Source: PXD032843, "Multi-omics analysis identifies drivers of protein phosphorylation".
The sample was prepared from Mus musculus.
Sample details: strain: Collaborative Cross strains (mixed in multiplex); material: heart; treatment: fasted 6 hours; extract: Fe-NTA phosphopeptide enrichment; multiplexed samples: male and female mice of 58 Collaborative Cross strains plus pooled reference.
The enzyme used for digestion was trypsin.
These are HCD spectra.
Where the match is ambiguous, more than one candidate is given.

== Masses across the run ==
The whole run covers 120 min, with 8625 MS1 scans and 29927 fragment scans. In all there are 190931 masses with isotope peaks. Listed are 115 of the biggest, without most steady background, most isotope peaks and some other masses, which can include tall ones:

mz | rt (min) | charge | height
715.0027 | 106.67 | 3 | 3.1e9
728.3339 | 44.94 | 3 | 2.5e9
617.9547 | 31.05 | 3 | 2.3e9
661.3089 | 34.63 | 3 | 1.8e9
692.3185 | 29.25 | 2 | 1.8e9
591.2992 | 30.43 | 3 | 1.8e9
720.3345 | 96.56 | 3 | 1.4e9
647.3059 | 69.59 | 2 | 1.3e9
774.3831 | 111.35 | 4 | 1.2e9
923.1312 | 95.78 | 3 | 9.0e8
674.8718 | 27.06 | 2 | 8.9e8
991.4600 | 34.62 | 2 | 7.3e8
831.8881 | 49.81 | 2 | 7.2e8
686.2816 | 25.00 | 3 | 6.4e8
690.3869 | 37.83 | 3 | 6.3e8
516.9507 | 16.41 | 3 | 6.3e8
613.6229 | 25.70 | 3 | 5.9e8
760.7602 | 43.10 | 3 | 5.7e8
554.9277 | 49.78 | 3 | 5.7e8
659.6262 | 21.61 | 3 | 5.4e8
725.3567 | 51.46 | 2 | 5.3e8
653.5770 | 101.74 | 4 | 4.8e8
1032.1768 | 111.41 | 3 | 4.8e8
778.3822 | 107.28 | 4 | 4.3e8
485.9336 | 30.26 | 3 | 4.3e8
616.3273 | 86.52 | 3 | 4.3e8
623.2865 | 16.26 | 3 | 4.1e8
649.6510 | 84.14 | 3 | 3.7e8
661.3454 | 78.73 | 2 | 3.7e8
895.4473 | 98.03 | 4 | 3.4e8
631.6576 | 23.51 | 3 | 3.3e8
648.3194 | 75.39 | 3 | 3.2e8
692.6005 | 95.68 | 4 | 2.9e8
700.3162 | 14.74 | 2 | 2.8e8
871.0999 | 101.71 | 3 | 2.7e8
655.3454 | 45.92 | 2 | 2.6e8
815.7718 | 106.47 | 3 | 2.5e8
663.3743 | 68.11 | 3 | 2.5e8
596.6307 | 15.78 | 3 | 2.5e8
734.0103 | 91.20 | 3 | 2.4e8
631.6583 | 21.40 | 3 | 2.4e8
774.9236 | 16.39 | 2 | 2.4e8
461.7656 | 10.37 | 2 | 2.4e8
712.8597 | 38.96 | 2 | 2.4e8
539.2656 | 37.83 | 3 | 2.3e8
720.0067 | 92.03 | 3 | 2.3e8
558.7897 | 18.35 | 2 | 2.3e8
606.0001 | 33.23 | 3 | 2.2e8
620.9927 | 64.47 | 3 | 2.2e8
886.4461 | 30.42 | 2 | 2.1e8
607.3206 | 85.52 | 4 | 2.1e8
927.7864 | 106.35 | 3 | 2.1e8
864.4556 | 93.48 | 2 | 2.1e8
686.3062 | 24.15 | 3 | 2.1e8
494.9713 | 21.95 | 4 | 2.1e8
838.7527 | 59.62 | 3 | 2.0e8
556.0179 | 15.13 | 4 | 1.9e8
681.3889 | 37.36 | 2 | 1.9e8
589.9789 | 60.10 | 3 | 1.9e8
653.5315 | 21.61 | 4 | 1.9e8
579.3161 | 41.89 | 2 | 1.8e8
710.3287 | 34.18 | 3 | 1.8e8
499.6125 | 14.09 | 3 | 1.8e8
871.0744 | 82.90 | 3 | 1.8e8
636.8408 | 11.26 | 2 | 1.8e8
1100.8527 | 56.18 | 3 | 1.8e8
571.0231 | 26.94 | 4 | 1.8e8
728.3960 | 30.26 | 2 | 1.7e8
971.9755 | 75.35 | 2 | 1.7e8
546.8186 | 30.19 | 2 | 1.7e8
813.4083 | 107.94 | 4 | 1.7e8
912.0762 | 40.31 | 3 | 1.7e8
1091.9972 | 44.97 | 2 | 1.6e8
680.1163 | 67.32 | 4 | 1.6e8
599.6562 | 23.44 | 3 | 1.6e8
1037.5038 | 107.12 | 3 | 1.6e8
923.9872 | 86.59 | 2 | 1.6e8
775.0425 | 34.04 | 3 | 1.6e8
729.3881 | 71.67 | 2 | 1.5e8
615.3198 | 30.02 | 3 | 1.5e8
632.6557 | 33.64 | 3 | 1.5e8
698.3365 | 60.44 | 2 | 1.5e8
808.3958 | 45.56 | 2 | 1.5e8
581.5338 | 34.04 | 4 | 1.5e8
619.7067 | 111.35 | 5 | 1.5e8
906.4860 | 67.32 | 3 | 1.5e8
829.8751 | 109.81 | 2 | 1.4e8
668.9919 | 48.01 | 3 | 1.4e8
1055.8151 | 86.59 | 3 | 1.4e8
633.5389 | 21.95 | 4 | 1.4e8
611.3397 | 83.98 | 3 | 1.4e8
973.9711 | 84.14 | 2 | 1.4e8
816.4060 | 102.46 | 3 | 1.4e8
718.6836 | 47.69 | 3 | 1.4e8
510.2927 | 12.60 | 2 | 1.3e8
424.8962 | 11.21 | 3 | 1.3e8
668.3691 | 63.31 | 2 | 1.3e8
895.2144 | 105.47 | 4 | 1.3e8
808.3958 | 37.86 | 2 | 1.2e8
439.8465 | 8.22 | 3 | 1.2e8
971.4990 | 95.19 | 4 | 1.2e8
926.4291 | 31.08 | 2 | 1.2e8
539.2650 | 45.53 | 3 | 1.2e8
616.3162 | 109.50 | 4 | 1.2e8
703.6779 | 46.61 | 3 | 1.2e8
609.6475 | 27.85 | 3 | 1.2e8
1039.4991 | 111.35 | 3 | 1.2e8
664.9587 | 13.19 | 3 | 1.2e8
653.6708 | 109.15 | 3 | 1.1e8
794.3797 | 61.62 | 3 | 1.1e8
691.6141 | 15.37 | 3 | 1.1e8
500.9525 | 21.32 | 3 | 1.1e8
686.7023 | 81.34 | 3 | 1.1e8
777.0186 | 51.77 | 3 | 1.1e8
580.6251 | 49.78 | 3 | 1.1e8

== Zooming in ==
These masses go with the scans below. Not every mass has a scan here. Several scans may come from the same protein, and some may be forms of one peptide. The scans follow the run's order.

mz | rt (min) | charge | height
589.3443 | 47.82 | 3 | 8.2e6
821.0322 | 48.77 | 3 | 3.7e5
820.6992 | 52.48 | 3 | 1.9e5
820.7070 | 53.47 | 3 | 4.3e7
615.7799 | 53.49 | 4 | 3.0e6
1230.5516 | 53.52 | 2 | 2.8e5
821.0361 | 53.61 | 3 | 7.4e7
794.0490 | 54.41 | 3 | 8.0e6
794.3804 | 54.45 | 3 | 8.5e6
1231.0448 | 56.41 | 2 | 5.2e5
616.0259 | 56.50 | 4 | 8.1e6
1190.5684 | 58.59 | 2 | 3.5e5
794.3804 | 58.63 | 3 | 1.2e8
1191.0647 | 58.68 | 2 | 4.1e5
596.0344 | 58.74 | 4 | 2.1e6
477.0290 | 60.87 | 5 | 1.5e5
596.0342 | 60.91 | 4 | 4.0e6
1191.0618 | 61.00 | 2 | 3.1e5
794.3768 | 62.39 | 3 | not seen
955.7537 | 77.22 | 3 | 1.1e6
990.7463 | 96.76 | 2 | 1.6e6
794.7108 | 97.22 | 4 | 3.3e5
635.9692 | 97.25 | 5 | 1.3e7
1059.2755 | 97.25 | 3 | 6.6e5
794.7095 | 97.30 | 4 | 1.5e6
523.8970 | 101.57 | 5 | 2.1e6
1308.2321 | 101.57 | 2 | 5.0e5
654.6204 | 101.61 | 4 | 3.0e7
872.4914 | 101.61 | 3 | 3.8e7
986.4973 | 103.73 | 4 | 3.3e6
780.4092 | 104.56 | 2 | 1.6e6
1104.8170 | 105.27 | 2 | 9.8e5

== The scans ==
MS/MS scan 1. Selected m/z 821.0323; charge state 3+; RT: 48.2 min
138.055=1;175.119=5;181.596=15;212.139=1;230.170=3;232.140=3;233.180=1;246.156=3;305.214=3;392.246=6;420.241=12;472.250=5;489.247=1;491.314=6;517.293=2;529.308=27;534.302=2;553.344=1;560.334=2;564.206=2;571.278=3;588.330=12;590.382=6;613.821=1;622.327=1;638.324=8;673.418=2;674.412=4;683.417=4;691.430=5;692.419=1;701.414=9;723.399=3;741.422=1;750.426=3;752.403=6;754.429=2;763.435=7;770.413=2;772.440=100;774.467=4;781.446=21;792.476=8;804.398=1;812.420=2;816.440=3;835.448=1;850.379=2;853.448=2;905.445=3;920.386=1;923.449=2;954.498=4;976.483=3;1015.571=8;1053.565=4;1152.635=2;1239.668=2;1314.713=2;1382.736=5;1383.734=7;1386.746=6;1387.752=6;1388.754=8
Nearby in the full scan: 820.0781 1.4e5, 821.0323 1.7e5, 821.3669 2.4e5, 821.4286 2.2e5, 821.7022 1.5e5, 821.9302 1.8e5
Best candidate: (tmtpro)-DPALDT(ph)N(deam)GSLATPSPS(ph)PEAR [fairly high, 90%]
From: LIM domain-binding protein 3 (Ldb3, Q9JKS4)
Matched peaks: 175.12: y1, 246.16: y2, 472.25: y4, 920.39: y8, 420.24: b1, 517.29: b2, 588.33: b3, 701.41: b4, 816.44: b5, 638.32: y6-H3PO4, 923.45: y9-H3PO4, 392.25: a1, 560.33: a3, 673.42: a4, 305.21: whole tag

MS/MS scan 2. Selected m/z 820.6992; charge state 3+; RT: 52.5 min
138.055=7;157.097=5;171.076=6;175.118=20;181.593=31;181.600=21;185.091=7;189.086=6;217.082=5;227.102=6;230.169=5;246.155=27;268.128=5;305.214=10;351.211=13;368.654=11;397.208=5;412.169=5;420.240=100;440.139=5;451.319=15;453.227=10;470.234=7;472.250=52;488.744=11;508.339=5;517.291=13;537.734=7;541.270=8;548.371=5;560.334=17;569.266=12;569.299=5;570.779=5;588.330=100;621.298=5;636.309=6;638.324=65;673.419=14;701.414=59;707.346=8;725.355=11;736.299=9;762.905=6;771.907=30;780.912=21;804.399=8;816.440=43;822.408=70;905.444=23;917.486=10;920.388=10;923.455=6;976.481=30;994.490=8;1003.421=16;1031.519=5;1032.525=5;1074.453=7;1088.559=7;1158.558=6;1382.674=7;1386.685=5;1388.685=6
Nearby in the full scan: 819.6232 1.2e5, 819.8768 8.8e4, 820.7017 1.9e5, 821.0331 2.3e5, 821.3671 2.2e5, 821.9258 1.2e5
Best candidate: (tmtpro)-DPALDTNGSLAT(ph)PSPS(ph)PEAR [low, 50%] or (tmtpro)-DPALDTNGS(ph)LATPSPS(ph)PEAR [low, 40%]
Same sequence; the site is what is uncertain.
From: LIM domain-binding protein 3 (Ldb3, Q9JKS4)
Matched peaks (first sequence): 175.12: y1, 246.16: y2, 472.25: y4, 736.30: y6, 368.65: y6(2+), 412.17: y7(2+), 920.39: y8, 420.24: b1, 517.29: b2, 588.33: b3, 701.41: b4, 816.44: b5, 917.49: b6, 1088.56: b8, 541.27: y5-H3PO4, 638.32: y6-H3PO4, 725.36: y7-H3PO4, 822.41: y8-H3PO4, 1003.42: y9-H3PO4, 1074.45: y10-H3PO4, 537.73: y10-H3PO4(2+), 1158.56: b9-NH3, 560.33: a3, 673.42: a4, 157.10: int PS-CO, 185.09: int PS, 189.09: int DT-CO, 217.08: int DT, 227.10: int PE, 397.21: int PALD, 305.21: whole tag

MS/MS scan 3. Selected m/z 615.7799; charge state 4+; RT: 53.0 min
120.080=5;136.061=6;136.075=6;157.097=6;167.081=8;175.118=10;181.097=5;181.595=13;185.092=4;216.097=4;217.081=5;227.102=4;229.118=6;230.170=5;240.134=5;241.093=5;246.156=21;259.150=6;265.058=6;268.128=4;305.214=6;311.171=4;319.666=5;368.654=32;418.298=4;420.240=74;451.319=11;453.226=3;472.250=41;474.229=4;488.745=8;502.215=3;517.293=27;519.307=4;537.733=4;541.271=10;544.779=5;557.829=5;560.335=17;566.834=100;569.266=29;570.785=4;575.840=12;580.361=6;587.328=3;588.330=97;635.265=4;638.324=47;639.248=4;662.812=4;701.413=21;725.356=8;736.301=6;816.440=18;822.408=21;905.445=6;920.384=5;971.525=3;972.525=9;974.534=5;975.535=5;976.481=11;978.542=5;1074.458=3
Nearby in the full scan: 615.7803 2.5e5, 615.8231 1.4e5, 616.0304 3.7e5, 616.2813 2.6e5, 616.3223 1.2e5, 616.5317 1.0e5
Compared with scan 1, this peptide measures about 0.98 Da lighter. Recurring here: scan 1's b2, b3, b4, b5, y1, y2, y4 and y8.
Best candidate: (tmtpro)-DPALDTNGSLAT(ph)PSPS(ph)PEAR [high, 98%]
From: LIM domain-binding protein 3 (Ldb3, Q9JKS4)
Matched peaks: 175.12: y1, 246.16: y2, 472.25: y4, 639.25: y5, 736.30: y6, 368.65: y6(2+), 920.38: y8, 420.24: b1, 517.29: b2, 588.33: b3, 701.41: b4, 816.44: b5, 541.27: y5-H3PO4, 638.32: y6-H3PO4, 319.67: y6-H3PO4(2+), 725.36: y7-H3PO4, 822.41: y8-H3PO4, 502.22: y9-H3PO4(2+), 1074.46: y10-H3PO4, 537.73: y10-H3PO4(2+), 560.34: a3, 157.10: int PS-CO, 167.08: int PS-H2O, 185.09: int PS, 216.10: int TN, 217.08: int DT, 227.10: int PE, 229.12: int LD, 265.06: int PS(ph), 305.21: whole tag

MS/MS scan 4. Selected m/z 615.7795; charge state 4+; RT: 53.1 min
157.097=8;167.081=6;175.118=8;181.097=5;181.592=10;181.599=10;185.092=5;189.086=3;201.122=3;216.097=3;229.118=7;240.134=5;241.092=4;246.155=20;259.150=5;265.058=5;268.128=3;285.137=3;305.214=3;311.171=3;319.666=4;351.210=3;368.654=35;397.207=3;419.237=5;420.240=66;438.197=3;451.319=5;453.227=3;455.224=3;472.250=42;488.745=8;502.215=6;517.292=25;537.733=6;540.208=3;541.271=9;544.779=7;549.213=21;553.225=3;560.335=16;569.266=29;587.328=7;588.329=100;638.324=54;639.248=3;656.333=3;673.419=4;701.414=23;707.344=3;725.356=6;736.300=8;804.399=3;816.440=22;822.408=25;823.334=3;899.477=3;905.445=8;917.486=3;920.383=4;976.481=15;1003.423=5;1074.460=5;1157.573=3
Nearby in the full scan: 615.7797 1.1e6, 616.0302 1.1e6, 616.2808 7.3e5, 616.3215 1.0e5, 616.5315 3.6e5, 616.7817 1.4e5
Same precursor as scan 3 and at about the same time. Shared peaks include that scan's b5, y1, y2, y4, y5, y6, y6(2+) and y8.
Best candidate: (tmtpro)-DPALDTNGSLAT(ph)PSPS(ph)PEAR [high, 99%]
From: LIM domain-binding protein 3 (Ldb3, Q9JKS4)
Matched peaks: 175.12: y1, 246.16: y2, 472.25: y4, 639.25: y5, 736.30: y6, 368.65: y6(2+), 823.33: y7, 920.38: y8, 420.24: b1, 517.29: b2, 588.33: b3, 701.41: b4, 816.44: b5, 917.49: b6, 455.22: y4-NH3, 541.27: y5-H3PO4, 638.32: y6-H3PO4, 319.67: y6-H3PO4(2+), 725.36: y7-H3PO4, 822.41: y8-H3PO4, 1003.42: y9-H3PO4, 502.22: y9-H3PO4(2+), 1074.46: y10-H3PO4, 537.73: y10-H3PO4(2+), 899.48: b6-H2O, 1157.57: b9-H2O, 560.34: a3, 673.42: a4, 157.10: int PS-CO, 167.08: int PS-H2O, 185.09: int PS, 201.12: int SL, 216.10: int TN, 229.12: int LD, 265.06: int PS(ph), 397.21: int PALD, 305.21: whole tag

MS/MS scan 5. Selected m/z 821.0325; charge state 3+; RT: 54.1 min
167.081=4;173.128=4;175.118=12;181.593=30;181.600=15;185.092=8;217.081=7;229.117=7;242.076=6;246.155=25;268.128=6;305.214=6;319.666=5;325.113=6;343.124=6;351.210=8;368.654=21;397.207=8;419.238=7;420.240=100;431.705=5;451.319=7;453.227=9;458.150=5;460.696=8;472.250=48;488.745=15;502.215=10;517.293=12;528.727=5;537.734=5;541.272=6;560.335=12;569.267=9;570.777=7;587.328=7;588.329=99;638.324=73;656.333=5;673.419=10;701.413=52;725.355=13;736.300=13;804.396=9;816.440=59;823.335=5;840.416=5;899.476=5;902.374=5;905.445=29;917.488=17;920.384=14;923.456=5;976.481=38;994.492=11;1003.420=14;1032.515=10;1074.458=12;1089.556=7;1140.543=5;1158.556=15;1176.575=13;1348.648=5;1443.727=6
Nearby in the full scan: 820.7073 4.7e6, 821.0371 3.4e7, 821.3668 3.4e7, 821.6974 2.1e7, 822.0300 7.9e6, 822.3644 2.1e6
The same precursor as scan 1, but 6 min later. A modification may sit on another residue here, which would move the fragments between the two sites. The peaks in common include that scan's b2, b3, b4, b5, y1, y2, y4 and y8.
Best candidate: (tmtpro)-DPALDTN(deam)GSLAT(ph)PSPS(ph)PEAR [fairly high, 90%]
From: LIM domain-binding protein 3 (Ldb3, Q9JKS4)
Matched peaks: 175.12: y1, 246.16: y2, 472.25: y4, 736.30: y6, 368.65: y6(2+), 823.34: y7, 920.38: y8, 460.70: y8(2+), 420.24: b1, 517.29: b2, 588.33: b3, 701.41: b4, 816.44: b5, 917.49: b6, 1032.52: b7, 1176.58: b9, 541.27: y5-H3PO4, 638.32: y6-H3PO4, 319.67: y6-H3PO4(2+), 725.36: y7-H3PO4, 902.37: y8-H2O, 1003.42: y9-H3PO4, 502.22: y9-H3PO4(2+), 1074.46: y10-H3PO4, 537.73: y10-H3PO4(2+), 899.48: b6-H2O, 1158.56: b9-H2O, 1443.73: b12-H3PO4, 560.34: a3, 673.42: a4, 167.08: int PS-H2O, 185.09: int PS, 217.08: int DT, 229.12: int LD, 397.21: int PALD, 305.21: whole tag

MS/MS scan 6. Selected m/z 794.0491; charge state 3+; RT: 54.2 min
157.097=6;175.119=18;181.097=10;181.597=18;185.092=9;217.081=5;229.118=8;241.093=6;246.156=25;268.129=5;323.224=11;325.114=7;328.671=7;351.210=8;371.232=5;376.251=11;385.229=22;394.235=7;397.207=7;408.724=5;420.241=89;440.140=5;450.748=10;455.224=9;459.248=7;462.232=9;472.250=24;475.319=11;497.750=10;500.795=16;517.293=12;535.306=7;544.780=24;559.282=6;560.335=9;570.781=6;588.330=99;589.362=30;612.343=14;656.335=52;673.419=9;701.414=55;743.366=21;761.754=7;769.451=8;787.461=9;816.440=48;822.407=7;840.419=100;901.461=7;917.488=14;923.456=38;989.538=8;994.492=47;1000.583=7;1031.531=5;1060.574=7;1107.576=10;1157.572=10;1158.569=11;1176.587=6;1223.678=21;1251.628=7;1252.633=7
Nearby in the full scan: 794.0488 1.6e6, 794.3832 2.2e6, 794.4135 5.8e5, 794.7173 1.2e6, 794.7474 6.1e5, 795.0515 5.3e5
Relative to scan 4, the neutral mass is about 79.96 Da lighter. Recurring here: that scan's b2, b3, b4, b5, b6, y1, y2 and y4. Shifted by that mass, divided by the ion's charge: scan 4's y5 to 559.28, y6 to 656.34, y6(2+) to 328.67, y7 to 743.37, y8 to 840.42.
Best candidate: (tmtpro)-DPALDTNGSLAT(ph)PSPSPEAR [high, 99%]
From: LIM domain-binding protein 3 (Ldb3, Q9JKS4)
Matched peaks: 175.12: y1, 246.16: y2, 472.25: y4, 559.28: y5, 656.34: y6, 328.67: y6(2+), 743.37: y7, 840.42: y8, 420.24: b1, 517.29: b2, 588.33: b3, 701.41: b4, 816.44: b5, 917.49: b6, 1031.53: b7, 455.22: y4-NH3, 822.41: y8-H2O, 923.46: y9-H3PO4, 462.23: y9-H3PO4(2+), 994.49: y10-H3PO4, 497.75: y10-H3PO4(2+), 1107.58: y11-H3PO4, 1251.63: y13-H3PO4, 1157.57: b9-H2O, 560.34: a3, 673.42: a4, 157.10: int PS-CO, 185.09: int PS, 217.08: int DT, 229.12: int LD, 397.21: int PALD, 1158.57: b9-H2O+i, 1252.63: y13-H3PO4+i

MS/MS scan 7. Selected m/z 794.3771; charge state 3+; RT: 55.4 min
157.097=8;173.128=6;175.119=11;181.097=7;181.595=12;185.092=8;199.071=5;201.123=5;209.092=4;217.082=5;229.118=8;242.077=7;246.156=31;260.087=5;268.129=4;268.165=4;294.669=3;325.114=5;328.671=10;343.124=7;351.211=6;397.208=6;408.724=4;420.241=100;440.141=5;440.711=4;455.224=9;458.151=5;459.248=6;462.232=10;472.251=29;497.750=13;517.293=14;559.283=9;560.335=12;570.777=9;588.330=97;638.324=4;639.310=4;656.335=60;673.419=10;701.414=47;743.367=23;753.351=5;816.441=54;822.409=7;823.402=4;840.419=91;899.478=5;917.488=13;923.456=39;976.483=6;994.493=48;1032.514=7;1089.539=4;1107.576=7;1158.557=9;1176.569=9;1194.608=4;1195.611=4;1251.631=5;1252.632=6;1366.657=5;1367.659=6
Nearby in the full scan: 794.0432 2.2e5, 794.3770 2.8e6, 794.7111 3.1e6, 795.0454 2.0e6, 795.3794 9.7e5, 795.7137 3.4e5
Against scan 1, the neutral mass is about 79.97 Da lighter. The peaks in common include that scan's b1, b2, b3, b4, b5, y1, y2 and y4. Shifted by that mass: that scan's y8 to 840.42.
Best candidate: (tmtpro)-DPALDTN(deam)GS(ph)LATPSPSPEAR [medium, 65%] or (tmtpro)-DPALDTNGSLAT(ph)PSPSPEAR isolated at M+1 [very low, 25%]
From: LIM domain-binding protein 3 (Ldb3, Q9JKS4)
Matched peaks (first sequence): 175.12: y1, 246.16: y2, 472.25: y4, 559.28: y5, 656.34: y6, 328.67: y6(2+), 743.37: y7, 840.42: y8, 420.24: b1, 517.29: b2, 588.33: b3, 701.41: b4, 816.44: b5, 917.49: b6, 1032.51: b7, 1089.54: b8, 455.22: y4-NH3, 638.32: y6-H2O, 639.31: y6-NH3, 822.41: y8-H2O, 923.46: y9-H2O, 462.23: y9-H2O(2+), 994.49: y10-H2O, 497.75: y10-H2O(2+), 1107.58: y11-H2O, 1194.61: y12-H3PO4, 1251.63: y13-H3PO4, 1366.66: y14-H3PO4, 899.48: b6-H2O, 1158.56: b9-H3PO4, 560.34: a3, 673.42: a4, 157.10: int PS-CO, 185.09: int PS, 199.07: int DT-H2O, 201.12: int LD-CO, 217.08: int DT, 229.12: int LD, 397.21: int PALD, 1195.61: y12-H3PO4+i, 1252.63: y13-H3PO4+i, 1367.66: y14-H3PO4+i

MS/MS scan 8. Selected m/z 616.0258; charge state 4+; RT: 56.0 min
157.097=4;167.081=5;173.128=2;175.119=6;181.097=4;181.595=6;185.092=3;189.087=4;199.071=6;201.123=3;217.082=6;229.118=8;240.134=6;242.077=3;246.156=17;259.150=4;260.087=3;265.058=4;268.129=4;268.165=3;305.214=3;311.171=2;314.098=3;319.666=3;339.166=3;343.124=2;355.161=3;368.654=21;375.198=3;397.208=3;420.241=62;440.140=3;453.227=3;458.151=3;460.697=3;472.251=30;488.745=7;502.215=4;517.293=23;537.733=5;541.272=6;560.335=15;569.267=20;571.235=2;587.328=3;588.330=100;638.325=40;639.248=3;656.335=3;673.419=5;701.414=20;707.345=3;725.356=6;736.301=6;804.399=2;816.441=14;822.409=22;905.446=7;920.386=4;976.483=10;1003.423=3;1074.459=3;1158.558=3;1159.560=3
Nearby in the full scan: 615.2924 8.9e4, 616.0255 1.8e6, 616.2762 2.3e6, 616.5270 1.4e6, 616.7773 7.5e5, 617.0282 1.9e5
Same neutral mass as scan 1, in a different charge state, but 8 min later. A modification may sit on another residue here, which would move the fragments between the two sites. Recurring here: that scan's b2, b3, b4, b5, y1, y2, y4 and y8.
Best candidate: (tmtpro)-DPALDTN(deam)GS(ph)LATPSPS(ph)PEAR [medium, 65%] or (tmtpro)-DPALDTNGSLAT(ph)PSPS(ph)PEAR isolated at M+1 [very low, 25%]
From: LIM domain-binding protein 3 (Ldb3, Q9JKS4)
Matched peaks (first sequence): 175.12: y1, 246.16: y2, 375.20: y3, 472.25: y4, 639.25: y5, 736.30: y6, 368.65: y6(2+), 920.39: y8, 460.70: y8(2+), 420.24: b1, 517.29: b2, 588.33: b3, 701.41: b4, 816.44: b5, 541.27: y5-H3PO4, 638.33: y6-H3PO4, 319.67: y6-H3PO4(2+), 725.36: y7-H3PO4, 822.41: y8-H3PO4, 1003.42: y9-H2O, 502.22: y9-H2O(2+), 1074.46: y10-H2O, 537.73: y10-H2O(2+), 1158.56: b9-H3PO4, 560.34: a3, 673.42: a4, 157.10: int PS-CO, 167.08: int PS-H2O, 185.09: int PS, 189.09: int DT-CO, 199.07: int DT-H2O, 201.12: int LD-CO, 217.08: int DT, 229.12: int LD, 265.06: int PS(ph), 397.21: int PALD, 305.21: whole tag, 1159.56: b9-H3PO4+i

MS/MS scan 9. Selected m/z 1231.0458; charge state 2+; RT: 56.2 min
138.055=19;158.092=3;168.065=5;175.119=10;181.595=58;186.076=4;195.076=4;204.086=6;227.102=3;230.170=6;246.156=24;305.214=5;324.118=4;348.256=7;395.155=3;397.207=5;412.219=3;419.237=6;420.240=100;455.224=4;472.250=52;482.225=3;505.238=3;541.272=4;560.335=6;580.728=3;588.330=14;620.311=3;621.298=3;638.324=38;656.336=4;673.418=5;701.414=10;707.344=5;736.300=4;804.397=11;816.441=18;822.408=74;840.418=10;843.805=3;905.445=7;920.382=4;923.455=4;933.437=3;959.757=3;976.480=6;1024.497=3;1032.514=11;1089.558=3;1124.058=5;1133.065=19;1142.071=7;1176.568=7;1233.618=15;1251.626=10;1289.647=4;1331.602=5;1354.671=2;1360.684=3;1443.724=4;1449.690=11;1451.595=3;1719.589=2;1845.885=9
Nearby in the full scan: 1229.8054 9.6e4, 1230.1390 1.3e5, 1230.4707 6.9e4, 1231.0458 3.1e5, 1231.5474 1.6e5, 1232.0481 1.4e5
Best candidate: (tmtpro)-DPALDT(ph)NGSLATPSPS(ph)PEAR isolated at M+1 [medium, 70%] or (tmtpro)-DPALDTNGS(ph)LATPSPS(ph)PEAR isolated at M+1 [very low, 10%]
Same sequence; the site is what is uncertain.
From: LIM domain-binding protein 3 (Ldb3, Q9JKS4)
Matched peaks (first sequence): 175.12: y1, 246.16: y2, 472.25: y4, 736.30: y6, 920.38: y8, 420.24: b1, 588.33: b3, 701.41: b4, 816.44: b5, 158.09: y1-NH3, 455.22: y4-NH3, 541.27: y5-H3PO4, 638.32: y6-H3PO4, 822.41: y8-H3PO4, 923.46: y9-H3PO4, 1251.63: y13-H3PO4, 1331.60: y13-H2O, 560.34: a3, 673.42: a4, 227.10: int PE, 397.21: int PALD, 305.21: whole tag

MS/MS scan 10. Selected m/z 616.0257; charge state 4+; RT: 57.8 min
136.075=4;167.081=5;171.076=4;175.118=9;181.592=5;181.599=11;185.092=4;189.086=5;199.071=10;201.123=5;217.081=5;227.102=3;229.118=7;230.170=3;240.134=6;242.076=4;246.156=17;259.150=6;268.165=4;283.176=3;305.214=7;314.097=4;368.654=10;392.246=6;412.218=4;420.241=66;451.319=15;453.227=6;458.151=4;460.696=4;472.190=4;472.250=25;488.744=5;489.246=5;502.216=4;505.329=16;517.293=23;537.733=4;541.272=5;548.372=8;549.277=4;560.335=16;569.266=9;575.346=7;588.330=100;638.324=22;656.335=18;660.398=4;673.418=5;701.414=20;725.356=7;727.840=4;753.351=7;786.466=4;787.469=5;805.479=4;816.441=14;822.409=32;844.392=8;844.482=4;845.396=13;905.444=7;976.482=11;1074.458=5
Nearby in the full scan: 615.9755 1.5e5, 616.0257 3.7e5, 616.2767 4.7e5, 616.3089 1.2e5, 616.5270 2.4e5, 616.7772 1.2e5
Best candidate: (tmtpro)-DPALDTNGSLAT(ph)PSPS(ph)PEAR isolated at M+1 [low, 60%] or (tmtpro)-DPALDTNGSLAT(ph)PS(ph)PSPEAR isolated at M+1 [very low, 20%] or (tmtpro)-DPALDT(ph)N(deam)GSLATPS(ph)PSPEAR [very low, 5%]
From: LIM domain-binding protein 3 (Ldb3, Q9JKS4)
Matched peaks (first sequence): 175.12: y1, 246.16: y2, 472.25: y4, 368.65: y6(2+), 460.70: y8(2+), 420.24: b1, 517.29: b2, 588.33: b3, 701.41: b4, 816.44: b5, 541.27: y5-H3PO4, 638.32: y6-H3PO4, 725.36: y7-H3PO4, 822.41: y8-H3PO4, 502.22: y9-H3PO4(2+), 1074.46: y10-H3PO4, 537.73: y10-H3PO4(2+), 392.25: a1, 560.34: a3, 673.42: a4, 167.08: int PS-H2O, 185.09: int PS, 189.09: int DT-CO, 199.07: int DT-H2O, 201.12: int SL, 217.08: int DT, 227.10: int PE, 229.12: int LD, 305.21: whole tag

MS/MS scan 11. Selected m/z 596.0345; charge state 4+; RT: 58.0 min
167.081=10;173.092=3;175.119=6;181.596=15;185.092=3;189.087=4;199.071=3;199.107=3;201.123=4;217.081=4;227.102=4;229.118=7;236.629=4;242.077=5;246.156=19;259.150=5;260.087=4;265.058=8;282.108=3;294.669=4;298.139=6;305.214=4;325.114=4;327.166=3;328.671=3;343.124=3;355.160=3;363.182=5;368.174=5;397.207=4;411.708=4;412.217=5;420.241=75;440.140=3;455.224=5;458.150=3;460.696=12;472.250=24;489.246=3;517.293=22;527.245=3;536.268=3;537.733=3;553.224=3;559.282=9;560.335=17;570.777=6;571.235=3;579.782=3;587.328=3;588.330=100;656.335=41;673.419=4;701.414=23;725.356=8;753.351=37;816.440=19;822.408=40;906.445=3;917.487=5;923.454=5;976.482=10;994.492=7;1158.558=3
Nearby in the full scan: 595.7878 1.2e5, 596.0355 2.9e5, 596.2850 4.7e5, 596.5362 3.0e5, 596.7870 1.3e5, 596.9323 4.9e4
Relative to scan 1, the neutral mass is about 79.97 Da lighter. The peaks in common include scan 1's b1, b2, b3, b4, b5, y1, y2 and y4.
Best candidate: (tmtpro)-DPALDTN(deam)GSLATPS(ph)PSPEAR [fairly high, 90%]
From: LIM domain-binding protein 3 (Ldb3, Q9JKS4)
Matched peaks: 175.12: y1, 246.16: y2, 472.25: y4, 236.63: y4(2+), 559.28: y5, 656.34: y6, 328.67: y6(2+), 460.70: y8(2+), 420.24: b1, 517.29: b2, 588.33: b3, 701.41: b4, 816.44: b5, 917.49: b6, 455.22: y4-NH3, 725.36: y7-H3PO4, 363.18: y7-H3PO4(2+), 822.41: y8-H3PO4, 411.71: y8-H3PO4(2+), 923.45: y9-H3PO4, 994.49: y10-H3PO4, 537.73: y10-H2O(2+), 1158.56: b9-H2O, 560.34: a3, 673.42: a4, 167.08: int PS-H2O, 173.09: int AT, 185.09: int PS, 189.09: int DT-CO, 199.07: int DT-H2O, 199.11: int TP, 201.12: int SL, 217.08: int DT, 227.10: int PE, 229.12: int LD, 242.08: int N(deam)GS-H2O, 260.09: int N(deam)GS, 265.06: int PS(ph), 298.14: int PEA, 397.21: int PALD, 305.21: whole tag

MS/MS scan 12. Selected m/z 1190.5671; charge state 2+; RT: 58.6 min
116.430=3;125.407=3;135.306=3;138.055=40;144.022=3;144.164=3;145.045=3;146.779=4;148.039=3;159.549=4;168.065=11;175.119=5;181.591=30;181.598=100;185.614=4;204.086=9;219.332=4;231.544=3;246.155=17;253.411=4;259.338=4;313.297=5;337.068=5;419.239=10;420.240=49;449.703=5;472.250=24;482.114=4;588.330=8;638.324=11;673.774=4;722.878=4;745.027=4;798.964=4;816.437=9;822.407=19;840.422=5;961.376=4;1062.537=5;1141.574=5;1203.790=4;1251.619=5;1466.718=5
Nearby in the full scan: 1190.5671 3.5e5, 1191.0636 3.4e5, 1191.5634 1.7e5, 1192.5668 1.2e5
The same neutral mass as scan 6, at another charge, but 4 min later. A modification may sit on another residue here, which would move the fragments between the two sites. The peaks in common include scan 6's b1, b3, b5, y1, y2 and y4.
Best candidate: (tmtpro)-DPALDTNGSLATPSPS(ph)PEAR [medium, 65%] or (tmtpro)-DPALDTNGSLAT(ph)PSPSPEAR [very low, 10%] or (tmtpro)-DPALDTNGSLATPS(ph)PSPEAR [very low, 5%]
Same sequence; the site is what is uncertain.
From: LIM domain-binding protein 3 (Ldb3, Q9JKS4)
Matched peaks (first sequence): 175.12: y1, 246.16: y2, 472.25: y4, 420.24: b1, 588.33: b3, 816.44: b5, 638.32: y6-H3PO4, 822.41: y8-H3PO4, 1251.62: y13-H3PO4, 1466.72: y15-H3PO4, 1141.57: precursor-H3PO4(2+)

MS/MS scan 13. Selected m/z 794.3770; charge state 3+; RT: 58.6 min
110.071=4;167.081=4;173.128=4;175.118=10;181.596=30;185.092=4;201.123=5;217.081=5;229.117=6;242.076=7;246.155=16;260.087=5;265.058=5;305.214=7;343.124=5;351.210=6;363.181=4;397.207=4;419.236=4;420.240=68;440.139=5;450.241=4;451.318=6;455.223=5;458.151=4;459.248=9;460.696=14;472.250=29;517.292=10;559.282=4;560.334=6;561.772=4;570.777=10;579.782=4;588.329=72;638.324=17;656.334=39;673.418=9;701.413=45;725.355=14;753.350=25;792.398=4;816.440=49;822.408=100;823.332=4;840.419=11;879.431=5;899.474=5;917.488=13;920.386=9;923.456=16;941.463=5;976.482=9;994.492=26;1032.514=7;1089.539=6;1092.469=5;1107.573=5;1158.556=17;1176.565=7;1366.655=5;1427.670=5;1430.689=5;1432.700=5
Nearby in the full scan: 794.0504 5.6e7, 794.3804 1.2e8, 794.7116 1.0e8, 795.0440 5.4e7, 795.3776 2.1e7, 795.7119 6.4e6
The same neutral mass as scan 11, at another charge. Shared peaks include scan 11's b5, b6, y1, y2, y4, y5, y6 and y8(2+).
Best candidate: (tmtpro)-DPALDTN(deam)GSLATPS(ph)PSPEAR [fairly high, 90%]
From: LIM domain-binding protein 3 (Ldb3, Q9JKS4)
Matched peaks: 175.12: y1, 246.16: y2, 472.25: y4, 559.28: y5, 656.33: y6, 823.33: y7, 920.39: y8, 460.70: y8(2+), 1092.47: y10, 420.24: b1, 517.29: b2, 588.33: b3, 701.41: b4, 816.44: b5, 917.49: b6, 1032.51: b7, 1089.54: b8, 1176.57: b9, 455.22: y4-NH3, 638.32: y6-H2O, 725.36: y7-H3PO4, 363.18: y7-H3PO4(2+), 822.41: y8-H3PO4, 923.46: y9-H3PO4, 994.49: y10-H3PO4, 1107.57: y11-H3PO4, 1366.66: y14-H3PO4, 899.47: b6-H2O, 1158.56: b9-H2O, 560.33: a3, 673.42: a4, 167.08: int PS-H2O, 173.13: int SL-CO, 185.09: int PS, 201.12: int SL, 217.08: int DT, 229.12: int LD, 242.08: int N(deam)GS-H2O, 260.09: int N(deam)GS, 265.06: int PS(ph), 397.21: int PALD, 305.21: whole tag

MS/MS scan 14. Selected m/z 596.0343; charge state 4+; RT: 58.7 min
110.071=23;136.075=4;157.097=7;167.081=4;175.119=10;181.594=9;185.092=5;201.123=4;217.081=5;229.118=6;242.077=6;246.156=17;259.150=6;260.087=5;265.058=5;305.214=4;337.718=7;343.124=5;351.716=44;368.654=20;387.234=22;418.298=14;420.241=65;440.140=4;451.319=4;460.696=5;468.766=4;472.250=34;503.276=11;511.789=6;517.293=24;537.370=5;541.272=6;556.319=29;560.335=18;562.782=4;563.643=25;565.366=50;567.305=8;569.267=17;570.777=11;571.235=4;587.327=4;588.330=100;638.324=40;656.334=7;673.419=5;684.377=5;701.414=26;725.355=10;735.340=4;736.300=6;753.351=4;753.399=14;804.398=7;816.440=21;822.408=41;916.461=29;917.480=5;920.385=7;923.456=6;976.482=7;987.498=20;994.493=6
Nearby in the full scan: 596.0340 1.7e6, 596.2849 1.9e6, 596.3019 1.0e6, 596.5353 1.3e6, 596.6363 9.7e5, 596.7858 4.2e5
The same precursor as scan 11. A modification may sit on another residue here, which would move the fragments between the two sites. Recurring here: that scan's b3, b4, b5, b6, y1, y2, y4 and y8(2+).
Best candidate: (tmtpro)-DPALDTN(deam)GSLATPSPS(ph)PEAR [fairly high, 90%]
From: LIM domain-binding protein 3 (Ldb3, Q9JKS4)
Matched peaks: 175.12: y1, 246.16: y2, 472.25: y4, 736.30: y6, 368.65: y6(2+), 920.39: y8, 460.70: y8(2+), 420.24: b1, 517.29: b2, 588.33: b3, 701.41: b4, 816.44: b5, 917.48: b6, 541.27: y5-H3PO4, 638.32: y6-H3PO4, 725.36: y7-H3PO4, 822.41: y8-H3PO4, 923.46: y9-H3PO4, 994.49: y10-H3PO4, 560.34: a3, 673.42: a4, 157.10: int PS-CO, 167.08: int PS-H2O, 185.09: int PS, 201.12: int SL, 217.08: int DT, 229.12: int LD, 242.08: int N(deam)GS-H2O, 260.09: int N(deam)GS, 265.06: int PS(ph), 305.21: whole tag

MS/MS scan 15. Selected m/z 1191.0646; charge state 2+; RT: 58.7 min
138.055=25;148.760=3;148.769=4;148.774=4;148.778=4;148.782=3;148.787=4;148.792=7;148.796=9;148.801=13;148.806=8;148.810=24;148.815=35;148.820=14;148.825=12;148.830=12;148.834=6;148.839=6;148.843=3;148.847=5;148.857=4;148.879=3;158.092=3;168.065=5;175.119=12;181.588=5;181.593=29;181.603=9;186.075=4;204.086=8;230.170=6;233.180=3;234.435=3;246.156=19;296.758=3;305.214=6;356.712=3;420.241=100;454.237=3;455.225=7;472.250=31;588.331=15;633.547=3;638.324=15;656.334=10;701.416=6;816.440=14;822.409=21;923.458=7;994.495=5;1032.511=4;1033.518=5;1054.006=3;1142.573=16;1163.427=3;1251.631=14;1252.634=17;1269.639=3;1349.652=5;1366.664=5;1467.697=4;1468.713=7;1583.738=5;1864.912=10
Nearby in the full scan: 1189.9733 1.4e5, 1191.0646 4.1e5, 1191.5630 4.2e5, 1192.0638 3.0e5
Best candidate: (tmtpro)-DPALDTNGSLATPS(ph)PSPEAR isolated at M+1 [medium, 65%] or (tmtpro)-DPALDTNGSLATPSPS(ph)PEAR isolated at M+1 [very low, 20%]
Same sequence; the site is what is uncertain.
From: LIM domain-binding protein 3 (Ldb3, Q9JKS4)
Matched peaks (first sequence): 175.12: y1, 246.16: y2, 472.25: y4, 656.33: y6, 420.24: b1, 588.33: b3, 701.42: b4, 816.44: b5, 158.09: y1-NH3, 454.24: y4-H2O, 455.23: y4-NH3, 638.32: y6-H2O, 822.41: y8-H3PO4, 923.46: y9-H3PO4, 994.50: y10-H3PO4, 1251.63: y13-H3PO4, 305.21: whole tag, 1252.63: y13-H3PO4+i

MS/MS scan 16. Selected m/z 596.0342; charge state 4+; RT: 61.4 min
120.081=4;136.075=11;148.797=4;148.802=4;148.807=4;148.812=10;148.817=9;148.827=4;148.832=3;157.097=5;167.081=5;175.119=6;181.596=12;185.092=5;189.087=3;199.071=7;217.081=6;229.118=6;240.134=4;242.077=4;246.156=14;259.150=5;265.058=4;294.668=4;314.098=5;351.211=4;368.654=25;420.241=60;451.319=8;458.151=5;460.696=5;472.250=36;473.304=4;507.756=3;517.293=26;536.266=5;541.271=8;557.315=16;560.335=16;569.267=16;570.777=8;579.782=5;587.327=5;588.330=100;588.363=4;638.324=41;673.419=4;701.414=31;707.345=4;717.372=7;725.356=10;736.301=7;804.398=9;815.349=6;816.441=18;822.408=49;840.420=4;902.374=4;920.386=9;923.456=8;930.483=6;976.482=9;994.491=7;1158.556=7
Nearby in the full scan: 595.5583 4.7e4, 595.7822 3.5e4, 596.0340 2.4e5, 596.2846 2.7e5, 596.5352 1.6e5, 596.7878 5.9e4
The same precursor as scan 14, but 3 min later. The peaks in common include scan 14's b5, y1, y2, y4, y6, y6(2+), y8 and y8(2+).
Best candidate: (tmtpro)-DPALDTN(deam)GSLATPSPS(ph)PEAR [fairly high, 90%]
From: LIM domain-binding protein 3 (Ldb3, Q9JKS4)
Matched peaks: 175.12: y1, 246.16: y2, 472.25: y4, 736.30: y6, 368.65: y6(2+), 920.39: y8, 460.70: y8(2+), 420.24: b1, 517.29: b2, 588.33: b3, 701.41: b4, 816.44: b5, 541.27: y5-H3PO4, 638.32: y6-H3PO4, 725.36: y7-H3PO4, 822.41: y8-H3PO4, 902.37: y8-H2O, 923.46: y9-H3PO4, 994.49: y10-H3PO4, 1158.56: b9-H2O, 560.34: a3, 673.42: a4, 157.10: int PS-CO, 167.08: int PS-H2O, 185.09: int PS, 189.09: int DT-CO, 199.07: int DT-H2O, 217.08: int DT, 229.12: int LD, 265.06: int PS(ph)

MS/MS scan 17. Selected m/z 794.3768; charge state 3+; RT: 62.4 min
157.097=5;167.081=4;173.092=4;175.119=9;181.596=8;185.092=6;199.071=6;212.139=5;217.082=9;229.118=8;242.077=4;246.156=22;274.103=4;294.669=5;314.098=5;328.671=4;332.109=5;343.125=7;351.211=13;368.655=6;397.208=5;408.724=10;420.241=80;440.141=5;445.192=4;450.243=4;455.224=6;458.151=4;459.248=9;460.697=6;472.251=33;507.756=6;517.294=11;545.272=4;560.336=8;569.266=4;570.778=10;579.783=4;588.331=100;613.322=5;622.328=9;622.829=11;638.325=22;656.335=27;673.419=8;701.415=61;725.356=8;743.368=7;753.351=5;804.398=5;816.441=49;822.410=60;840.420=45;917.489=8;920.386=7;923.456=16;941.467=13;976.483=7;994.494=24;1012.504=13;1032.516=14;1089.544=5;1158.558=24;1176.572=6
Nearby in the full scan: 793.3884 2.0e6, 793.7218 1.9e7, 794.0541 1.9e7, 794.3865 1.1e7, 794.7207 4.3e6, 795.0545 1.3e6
Same neutral mass as scan 11, in a different charge state, but 4 min later. Shared peaks include scan 11's b5, b6, y1, y2, y4, y6, y6(2+) and y8(2+).
Best candidate: (tmtpro)-DPALDTN(deam)GSLATPS(ph)PSPEAR [fairly high, 90%]
From: LIM domain-binding protein 3 (Ldb3, Q9JKS4)
Matched peaks: 175.12: y1, 246.16: y2, 472.25: y4, 656.34: y6, 328.67: y6(2+), 920.39: y8, 460.70: y8(2+), 420.24: b1, 517.29: b2, 588.33: b3, 701.42: b4, 816.44: b5, 917.49: b6, 1032.52: b7, 1089.54: b8, 1176.57: b9, 455.22: y4-NH3, 638.33: y6-H2O, 725.36: y7-H3PO4, 822.41: y8-H3PO4, 923.46: y9-H3PO4, 994.49: y10-H3PO4, 1158.56: b9-H2O, 560.34: a3, 673.42: a4, 157.10: int PS-CO, 167.08: int PS-H2O, 173.09: int AT, 185.09: int PS, 199.07: int DT-H2O, 217.08: int DT, 229.12: int LD, 274.10: int TN(deam)G, 314.10: int DTN(deam)-H2O, 332.11: int DTN(deam), 397.21: int PALD, 445.19: int LDTN(deam)

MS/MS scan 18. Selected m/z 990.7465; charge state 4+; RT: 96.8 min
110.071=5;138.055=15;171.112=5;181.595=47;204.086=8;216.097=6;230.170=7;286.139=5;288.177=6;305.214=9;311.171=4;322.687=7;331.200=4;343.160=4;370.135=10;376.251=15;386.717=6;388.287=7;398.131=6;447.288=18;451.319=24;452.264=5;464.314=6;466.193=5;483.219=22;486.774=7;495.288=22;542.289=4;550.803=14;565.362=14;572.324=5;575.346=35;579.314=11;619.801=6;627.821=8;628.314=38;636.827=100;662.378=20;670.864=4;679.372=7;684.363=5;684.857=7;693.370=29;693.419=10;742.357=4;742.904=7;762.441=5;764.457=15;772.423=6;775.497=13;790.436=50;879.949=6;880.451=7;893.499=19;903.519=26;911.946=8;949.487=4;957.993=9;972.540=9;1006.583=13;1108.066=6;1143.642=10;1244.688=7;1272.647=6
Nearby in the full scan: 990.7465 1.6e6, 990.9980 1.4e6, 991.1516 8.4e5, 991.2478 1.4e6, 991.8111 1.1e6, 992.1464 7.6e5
Best candidate: (tmtpro)-AAQSQLS(ph)QGDLVVAIDGVNTDTM(ox)THLEAQNK(tmtpro) isolated at M+1 [high, 99%]
From: LIM domain-binding protein 3 (Ldb3, Q9JKS4)
Matched peaks: 451.32: y1, 565.36: y2, 693.42: y3, 764.46: y4, 893.50: y5, 1006.58: y6, 1143.64: y7, 572.32: y7(2+), 1244.69: y8, 911.95: y13(2+), 376.25: b1, 447.29: b2, 575.35: b3, 662.38: b4, 790.44: b5, 903.52: b6, 879.95: y13-CH4SO(2+), 772.42: b5-H2O, 972.54: b7-H3PO4, 1272.65: b10-H3PO4, 762.44: a5, 171.11: int VA, 216.10: int QS, 286.14: int GDL, 110.07: imm H, 305.21: whole tag, 880.45: y13-CH4SO(2+)+i

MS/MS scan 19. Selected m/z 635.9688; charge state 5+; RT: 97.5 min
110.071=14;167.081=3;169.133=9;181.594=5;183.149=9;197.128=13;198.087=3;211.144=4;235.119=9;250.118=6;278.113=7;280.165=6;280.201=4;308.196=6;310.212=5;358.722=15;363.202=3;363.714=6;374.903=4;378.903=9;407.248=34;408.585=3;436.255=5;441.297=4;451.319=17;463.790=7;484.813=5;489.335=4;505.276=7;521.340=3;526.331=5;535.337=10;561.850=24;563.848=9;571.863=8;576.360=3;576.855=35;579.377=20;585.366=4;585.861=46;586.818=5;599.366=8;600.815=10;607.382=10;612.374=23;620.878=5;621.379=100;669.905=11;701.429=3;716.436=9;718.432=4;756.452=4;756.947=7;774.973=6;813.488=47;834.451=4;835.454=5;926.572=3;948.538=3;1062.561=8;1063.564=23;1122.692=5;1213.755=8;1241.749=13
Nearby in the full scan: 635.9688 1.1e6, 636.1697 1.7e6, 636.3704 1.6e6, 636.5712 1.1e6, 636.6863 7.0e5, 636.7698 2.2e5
Best candidate: (tmtpro)-RPIPISTTAPPIQS(ph)PLPVIPHQK(tmtpro) [high, 99%]
From: LIM domain-binding protein 3 (Ldb3, Q9JKS4)
Matched peaks: 451.32: y1, 579.38: y2, 716.44: y3, 358.72: y3(2+), 813.49: y4, 407.25: y4(2+), 926.57: y5, 463.79: y5(2+), 1122.69: y7, 561.85: y7(2+), 374.90: y7(3+), 441.30: b5(2+), 484.81: b6(2+), 535.34: b7(2+), 585.86: b8(2+), 1241.75: b9, 621.38: b9(2+), 669.91: b10(2+), 718.43: b11(2+), 774.97: b12(2+), 701.43: y10-H3PO4(2+), 526.33: b7-H2O(2+), 576.86: b8-H2O(2+), 612.37: b9-H2O(2+), 1213.76: a9, 169.13: int PV-CO, 183.15: int PI-CO, 197.13: int PV, 211.14: int PI, 235.12: int PH, 308.20: int PIP, 310.21: int LPV, 436.26: int PPIQ, 110.07: imm H

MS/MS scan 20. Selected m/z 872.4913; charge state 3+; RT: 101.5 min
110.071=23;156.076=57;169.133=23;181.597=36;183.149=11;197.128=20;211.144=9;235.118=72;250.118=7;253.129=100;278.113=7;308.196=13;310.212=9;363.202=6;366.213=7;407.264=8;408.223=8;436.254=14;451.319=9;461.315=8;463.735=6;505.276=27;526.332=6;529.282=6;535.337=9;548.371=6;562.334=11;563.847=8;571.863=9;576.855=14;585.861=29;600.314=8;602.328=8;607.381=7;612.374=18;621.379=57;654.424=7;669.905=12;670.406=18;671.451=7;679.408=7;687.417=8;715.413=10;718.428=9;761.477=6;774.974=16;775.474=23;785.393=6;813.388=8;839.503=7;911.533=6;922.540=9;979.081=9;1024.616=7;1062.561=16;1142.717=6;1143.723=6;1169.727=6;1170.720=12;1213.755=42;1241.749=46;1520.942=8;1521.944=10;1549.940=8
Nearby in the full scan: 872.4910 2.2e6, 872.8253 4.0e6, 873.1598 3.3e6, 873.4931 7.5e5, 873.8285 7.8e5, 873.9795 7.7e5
Against scan 19, this peptide measures about 560.36 Da lighter. The peaks in common include that scan's b7(2+), b8(2+), b9, b9(2+), b10(2+), b11(2+) and b12(2+). Shifted by that mass: that scan's y3 to 156.08 (y1 here), y4 to 253.13 (y2 here), y5 to 366.21 (y3 here), y7 to 562.33 (y5 here).
Best candidate: (tmtpro)-RPIPISTTAPPIQS(ph)PLPVIPH [high, 99%]
From: LIM domain-binding protein 3 (Ldb3, Q9JKS4)
Matched peaks: 156.08: y1, 253.13: y2, 366.21: y3, 562.33: y5, 461.32: b1, 671.45: b3, 535.34: b7(2+), 1170.72: b8, 585.86: b8(2+), 1241.75: b9, 621.38: b9(2+), 669.91: b10(2+), 718.43: b11(2+), 774.97: b12(2+), 235.12: y2-H2O, 654.42: b3-NH3, 526.33: b7-H2O(2+), 576.86: b8-H2O(2+), 612.37: b9-H2O(2+), 1142.72: a8, 1213.76: a9, 169.13: int PV-CO, 183.15: int PI-CO, 197.13: int PV, 211.14: int PI, 308.20: int PIP, 310.21: int LPV, 407.26: int PLPV, 436.25: int PPIQ, 110.07: imm H, 670.41: b10(2+)+i, 775.47: b12(2+)+i, 1143.72: a8+i

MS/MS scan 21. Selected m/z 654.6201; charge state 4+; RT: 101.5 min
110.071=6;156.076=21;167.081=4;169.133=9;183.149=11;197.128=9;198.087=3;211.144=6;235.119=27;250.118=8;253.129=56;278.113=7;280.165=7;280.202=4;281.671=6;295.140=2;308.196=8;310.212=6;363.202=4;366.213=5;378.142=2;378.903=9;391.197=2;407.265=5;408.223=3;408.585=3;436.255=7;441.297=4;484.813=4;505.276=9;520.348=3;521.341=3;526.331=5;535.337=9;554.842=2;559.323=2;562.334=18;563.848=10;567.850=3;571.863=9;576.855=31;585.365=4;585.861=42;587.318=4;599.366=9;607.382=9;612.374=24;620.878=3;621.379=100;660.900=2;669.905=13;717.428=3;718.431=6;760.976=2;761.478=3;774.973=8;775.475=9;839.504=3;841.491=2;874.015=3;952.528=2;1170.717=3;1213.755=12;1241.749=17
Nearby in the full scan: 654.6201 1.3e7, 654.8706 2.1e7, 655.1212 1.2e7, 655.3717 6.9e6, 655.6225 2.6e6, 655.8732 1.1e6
Same neutral mass as scan 20, in a different charge state and at about the same time. Shared peaks include scan 20's b9(2+), b10(2+), b11(2+), b12(2+), y1, y2, y3 and y5.
Best candidate: (tmtpro)-RPIPISTTAPPIQS(ph)PLPVIPH [high, 99%]
From: LIM domain-binding protein 3 (Ldb3, Q9JKS4)
Matched peaks: 156.08: y1, 253.13: y2, 366.21: y3, 562.33: y5, 281.67: y5(2+), 441.30: b5(2+), 484.81: b6(2+), 535.34: b7(2+), 1170.72: b8, 585.86: b8(2+), 1241.75: b9, 621.38: b9(2+), 669.91: b10(2+), 718.43: b11(2+), 774.97: b12(2+), 235.12: y2-H2O, 841.49: y8-H3PO4, 526.33: b7-H2O(2+), 576.86: b8-H2O(2+), 612.37: b9-H2O(2+), 660.90: b10-H2O(2+), 1213.76: a9, 169.13: int PV-CO, 183.15: int PI-CO, 197.13: int PV, 211.14: int PI, 308.20: int PIP, 310.21: int LPV, 378.14: int S(ph)PL, 407.27: int PLPV, 436.26: int PPIQ, 520.35: int PLPVI, 110.07: imm H, 775.48: b12(2+)+i

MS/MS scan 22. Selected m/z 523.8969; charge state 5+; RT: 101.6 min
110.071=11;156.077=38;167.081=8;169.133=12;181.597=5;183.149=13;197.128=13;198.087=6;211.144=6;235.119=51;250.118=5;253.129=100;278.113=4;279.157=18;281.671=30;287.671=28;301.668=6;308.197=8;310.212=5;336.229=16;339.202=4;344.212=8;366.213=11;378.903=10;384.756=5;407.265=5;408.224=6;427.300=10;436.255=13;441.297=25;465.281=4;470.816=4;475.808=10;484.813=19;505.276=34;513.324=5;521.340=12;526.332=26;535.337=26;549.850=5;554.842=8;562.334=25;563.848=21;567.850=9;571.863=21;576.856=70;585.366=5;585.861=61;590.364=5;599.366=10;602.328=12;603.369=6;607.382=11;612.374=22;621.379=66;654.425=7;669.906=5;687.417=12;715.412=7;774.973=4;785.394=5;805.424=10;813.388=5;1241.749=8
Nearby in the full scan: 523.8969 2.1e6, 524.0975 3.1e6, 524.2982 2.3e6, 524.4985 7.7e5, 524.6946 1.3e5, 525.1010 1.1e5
Same neutral mass as scan 21, in a different charge state and at about the same time. The peaks in common include that scan's b9(2+), b10(2+), b12(2+), y1, y2, y3, y5 and y5(2+).
Best candidate: (tmtpro)-RPIPISTTAPPIQS(ph)PLPVIPH [high, 99%]
From: LIM domain-binding protein 3 (Ldb3, Q9JKS4)
Matched peaks: 156.08: y1, 253.13: y2, 366.21: y3, 465.28: y4, 562.33: y5, 281.67: y5(2+), 336.23: b3(2+), 384.76: b4(2+), 441.30: b5(2+), 484.81: b6(2+), 535.34: b7(2+), 585.86: b8(2+), 1241.75: b9, 621.38: b9(2+), 669.91: b10(2+), 774.97: b12(2+), 235.12: y2-H2O, 654.43: b3-NH3, 475.81: b6-H2O(2+), 526.33: b7-H2O(2+), 576.86: b8-H2O(2+), 612.37: b9-H2O(2+), 169.13: int PV-CO, 183.15: int PI-CO, 197.13: int PV, 211.14: int PI, 308.20: int PIP, 310.21: int LPV, 339.20: int PIQ, 407.27: int PLPV, 436.26: int PPIQ, 110.07: imm H

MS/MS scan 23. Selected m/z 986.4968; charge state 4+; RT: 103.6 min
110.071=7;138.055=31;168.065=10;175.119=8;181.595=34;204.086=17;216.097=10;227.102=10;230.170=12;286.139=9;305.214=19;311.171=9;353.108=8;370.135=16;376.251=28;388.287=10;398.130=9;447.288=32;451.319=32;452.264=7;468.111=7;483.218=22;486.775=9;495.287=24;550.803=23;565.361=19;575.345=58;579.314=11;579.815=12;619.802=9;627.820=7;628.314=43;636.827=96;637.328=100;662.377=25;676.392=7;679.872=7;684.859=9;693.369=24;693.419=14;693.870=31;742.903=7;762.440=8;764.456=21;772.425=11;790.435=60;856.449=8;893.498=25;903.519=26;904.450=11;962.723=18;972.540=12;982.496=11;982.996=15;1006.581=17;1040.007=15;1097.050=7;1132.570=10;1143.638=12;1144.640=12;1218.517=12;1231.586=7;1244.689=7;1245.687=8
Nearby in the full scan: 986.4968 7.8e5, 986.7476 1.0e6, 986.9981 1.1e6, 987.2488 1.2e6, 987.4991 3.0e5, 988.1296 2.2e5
Best candidate: (tmtpro)-AAQSQLS(ph)QGDLVVAIDGVNTDTMTHLEAQNK(tmtpro) [high, 99%]
From: LIM domain-binding protein 3 (Ldb3, Q9JKS4)
Matched peaks: 451.32: y1, 565.36: y2, 693.42: y3, 764.46: y4, 893.50: y5, 1006.58: y6, 1143.64: y7, 1244.69: y8, 376.25: b1, 447.29: b2, 575.35: b3, 662.38: b4, 790.44: b5, 903.52: b6, 676.39: y3-NH3, 772.43: b5-H2O, 972.54: b7-H3PO4, 762.44: a5, 286.14: int GDL, 468.11: int S(ph)QGD, 110.07: imm H, 305.21: whole tag, 1144.64: y7+i, 1245.69: y8+i

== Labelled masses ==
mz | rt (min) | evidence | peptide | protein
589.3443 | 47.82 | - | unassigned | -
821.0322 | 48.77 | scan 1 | (tmtpro)-DPALDT(ph)N(deam)GSLATPSPS(ph)PEAR | Ldb3
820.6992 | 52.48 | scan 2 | (tmtpro)-DPALDTNGSLAT(ph)PSPS(ph)PEAR (site uncertain) | Ldb3
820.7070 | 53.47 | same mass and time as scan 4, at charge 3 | (tmtpro)-DPALDTNGSLAT(ph)PSPS(ph)PEAR | Ldb3
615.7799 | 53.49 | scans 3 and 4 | (tmtpro)-DPALDTNGSLAT(ph)PSPS(ph)PEAR | Ldb3
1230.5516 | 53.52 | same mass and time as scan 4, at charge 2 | (tmtpro)-DPALDTNGSLAT(ph)PSPS(ph)PEAR | Ldb3
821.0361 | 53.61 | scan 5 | (tmtpro)-DPALDTN(deam)GSLAT(ph)PSPS(ph)PEAR | Ldb3
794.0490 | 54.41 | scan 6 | (tmtpro)-DPALDTNGSLAT(ph)PSPSPEAR | Ldb3
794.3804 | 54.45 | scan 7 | (tmtpro)-DPALDTN(deam)GS(ph)LATPSPSPEAR (modification uncertain) | Ldb3
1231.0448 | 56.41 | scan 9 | (tmtpro)-DPALDT(ph)NGSLATPSPS(ph)PEAR isolated at M+1 (site uncertain) | Ldb3
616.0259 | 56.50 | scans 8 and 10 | (tmtpro)-DPALDTN(deam)GS(ph)LATPSPS(ph)PEAR (modification uncertain) | Ldb3
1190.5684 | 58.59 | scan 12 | (tmtpro)-DPALDTNGSLATPSPS(ph)PEAR (site uncertain) | Ldb3
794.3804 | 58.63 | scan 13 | (tmtpro)-DPALDTN(deam)GSLATPS(ph)PSPEAR | Ldb3
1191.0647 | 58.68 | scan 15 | (tmtpro)-DPALDTNGSLATPS(ph)PSPEAR isolated at M+1 (site uncertain) | Ldb3
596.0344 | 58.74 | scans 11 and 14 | (tmtpro)-DPALDTN(deam)GSLATPS(ph)PSPEAR | Ldb3
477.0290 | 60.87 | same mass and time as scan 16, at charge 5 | (tmtpro)-DPALDTN(deam)GSLATPSPS(ph)PEAR | Ldb3
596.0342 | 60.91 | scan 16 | (tmtpro)-DPALDTN(deam)GSLATPSPS(ph)PEAR | Ldb3
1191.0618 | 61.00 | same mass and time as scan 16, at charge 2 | (tmtpro)-DPALDTN(deam)GSLATPSPS(ph)PEAR | Ldb3
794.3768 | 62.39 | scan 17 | (tmtpro)-DPALDTN(deam)GSLATPS(ph)PSPEAR | Ldb3
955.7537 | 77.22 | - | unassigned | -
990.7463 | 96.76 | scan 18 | (tmtpro)-AAQSQLS(ph)QGDLVVAIDGVNTDTM(ox)THLEAQNK(tmtpro) isolated at M+1 | Ldb3
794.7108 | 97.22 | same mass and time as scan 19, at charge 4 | (tmtpro)-RPIPISTTAPPIQS(ph)PLPVIPHQK(tmtpro) | Ldb3
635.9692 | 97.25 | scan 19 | (tmtpro)-RPIPISTTAPPIQS(ph)PLPVIPHQK(tmtpro) | Ldb3
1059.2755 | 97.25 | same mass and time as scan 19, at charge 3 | (tmtpro)-RPIPISTTAPPIQS(ph)PLPVIPHQK(tmtpro) | Ldb3
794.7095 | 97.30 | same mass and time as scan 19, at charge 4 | (tmtpro)-RPIPISTTAPPIQS(ph)PLPVIPHQK(tmtpro) | Ldb3
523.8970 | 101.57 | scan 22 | (tmtpro)-RPIPISTTAPPIQS(ph)PLPVIPH | Ldb3
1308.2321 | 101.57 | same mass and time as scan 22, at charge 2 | (tmtpro)-RPIPISTTAPPIQS(ph)PLPVIPH | Ldb3
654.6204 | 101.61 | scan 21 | (tmtpro)-RPIPISTTAPPIQS(ph)PLPVIPH | Ldb3
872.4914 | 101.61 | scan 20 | (tmtpro)-RPIPISTTAPPIQS(ph)PLPVIPH | Ldb3
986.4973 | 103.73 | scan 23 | (tmtpro)-AAQSQLS(ph)QGDLVVAIDGVNTDTMTHLEAQNK(tmtpro) | Ldb3
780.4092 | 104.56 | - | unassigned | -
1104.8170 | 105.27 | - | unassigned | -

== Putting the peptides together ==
- Scans 1, 2, 3, 4, 5, 6, 7, 8, 9, 10, 11, 12, 13, 14, 15, 16, 17, 18, 19, 20, 21, 22 and 23: 4 peptides of LIM domain-binding protein 3 (Ldb3, Q9JKS4). These scans cover residues 38-68 and 85-127 of its 723 residues.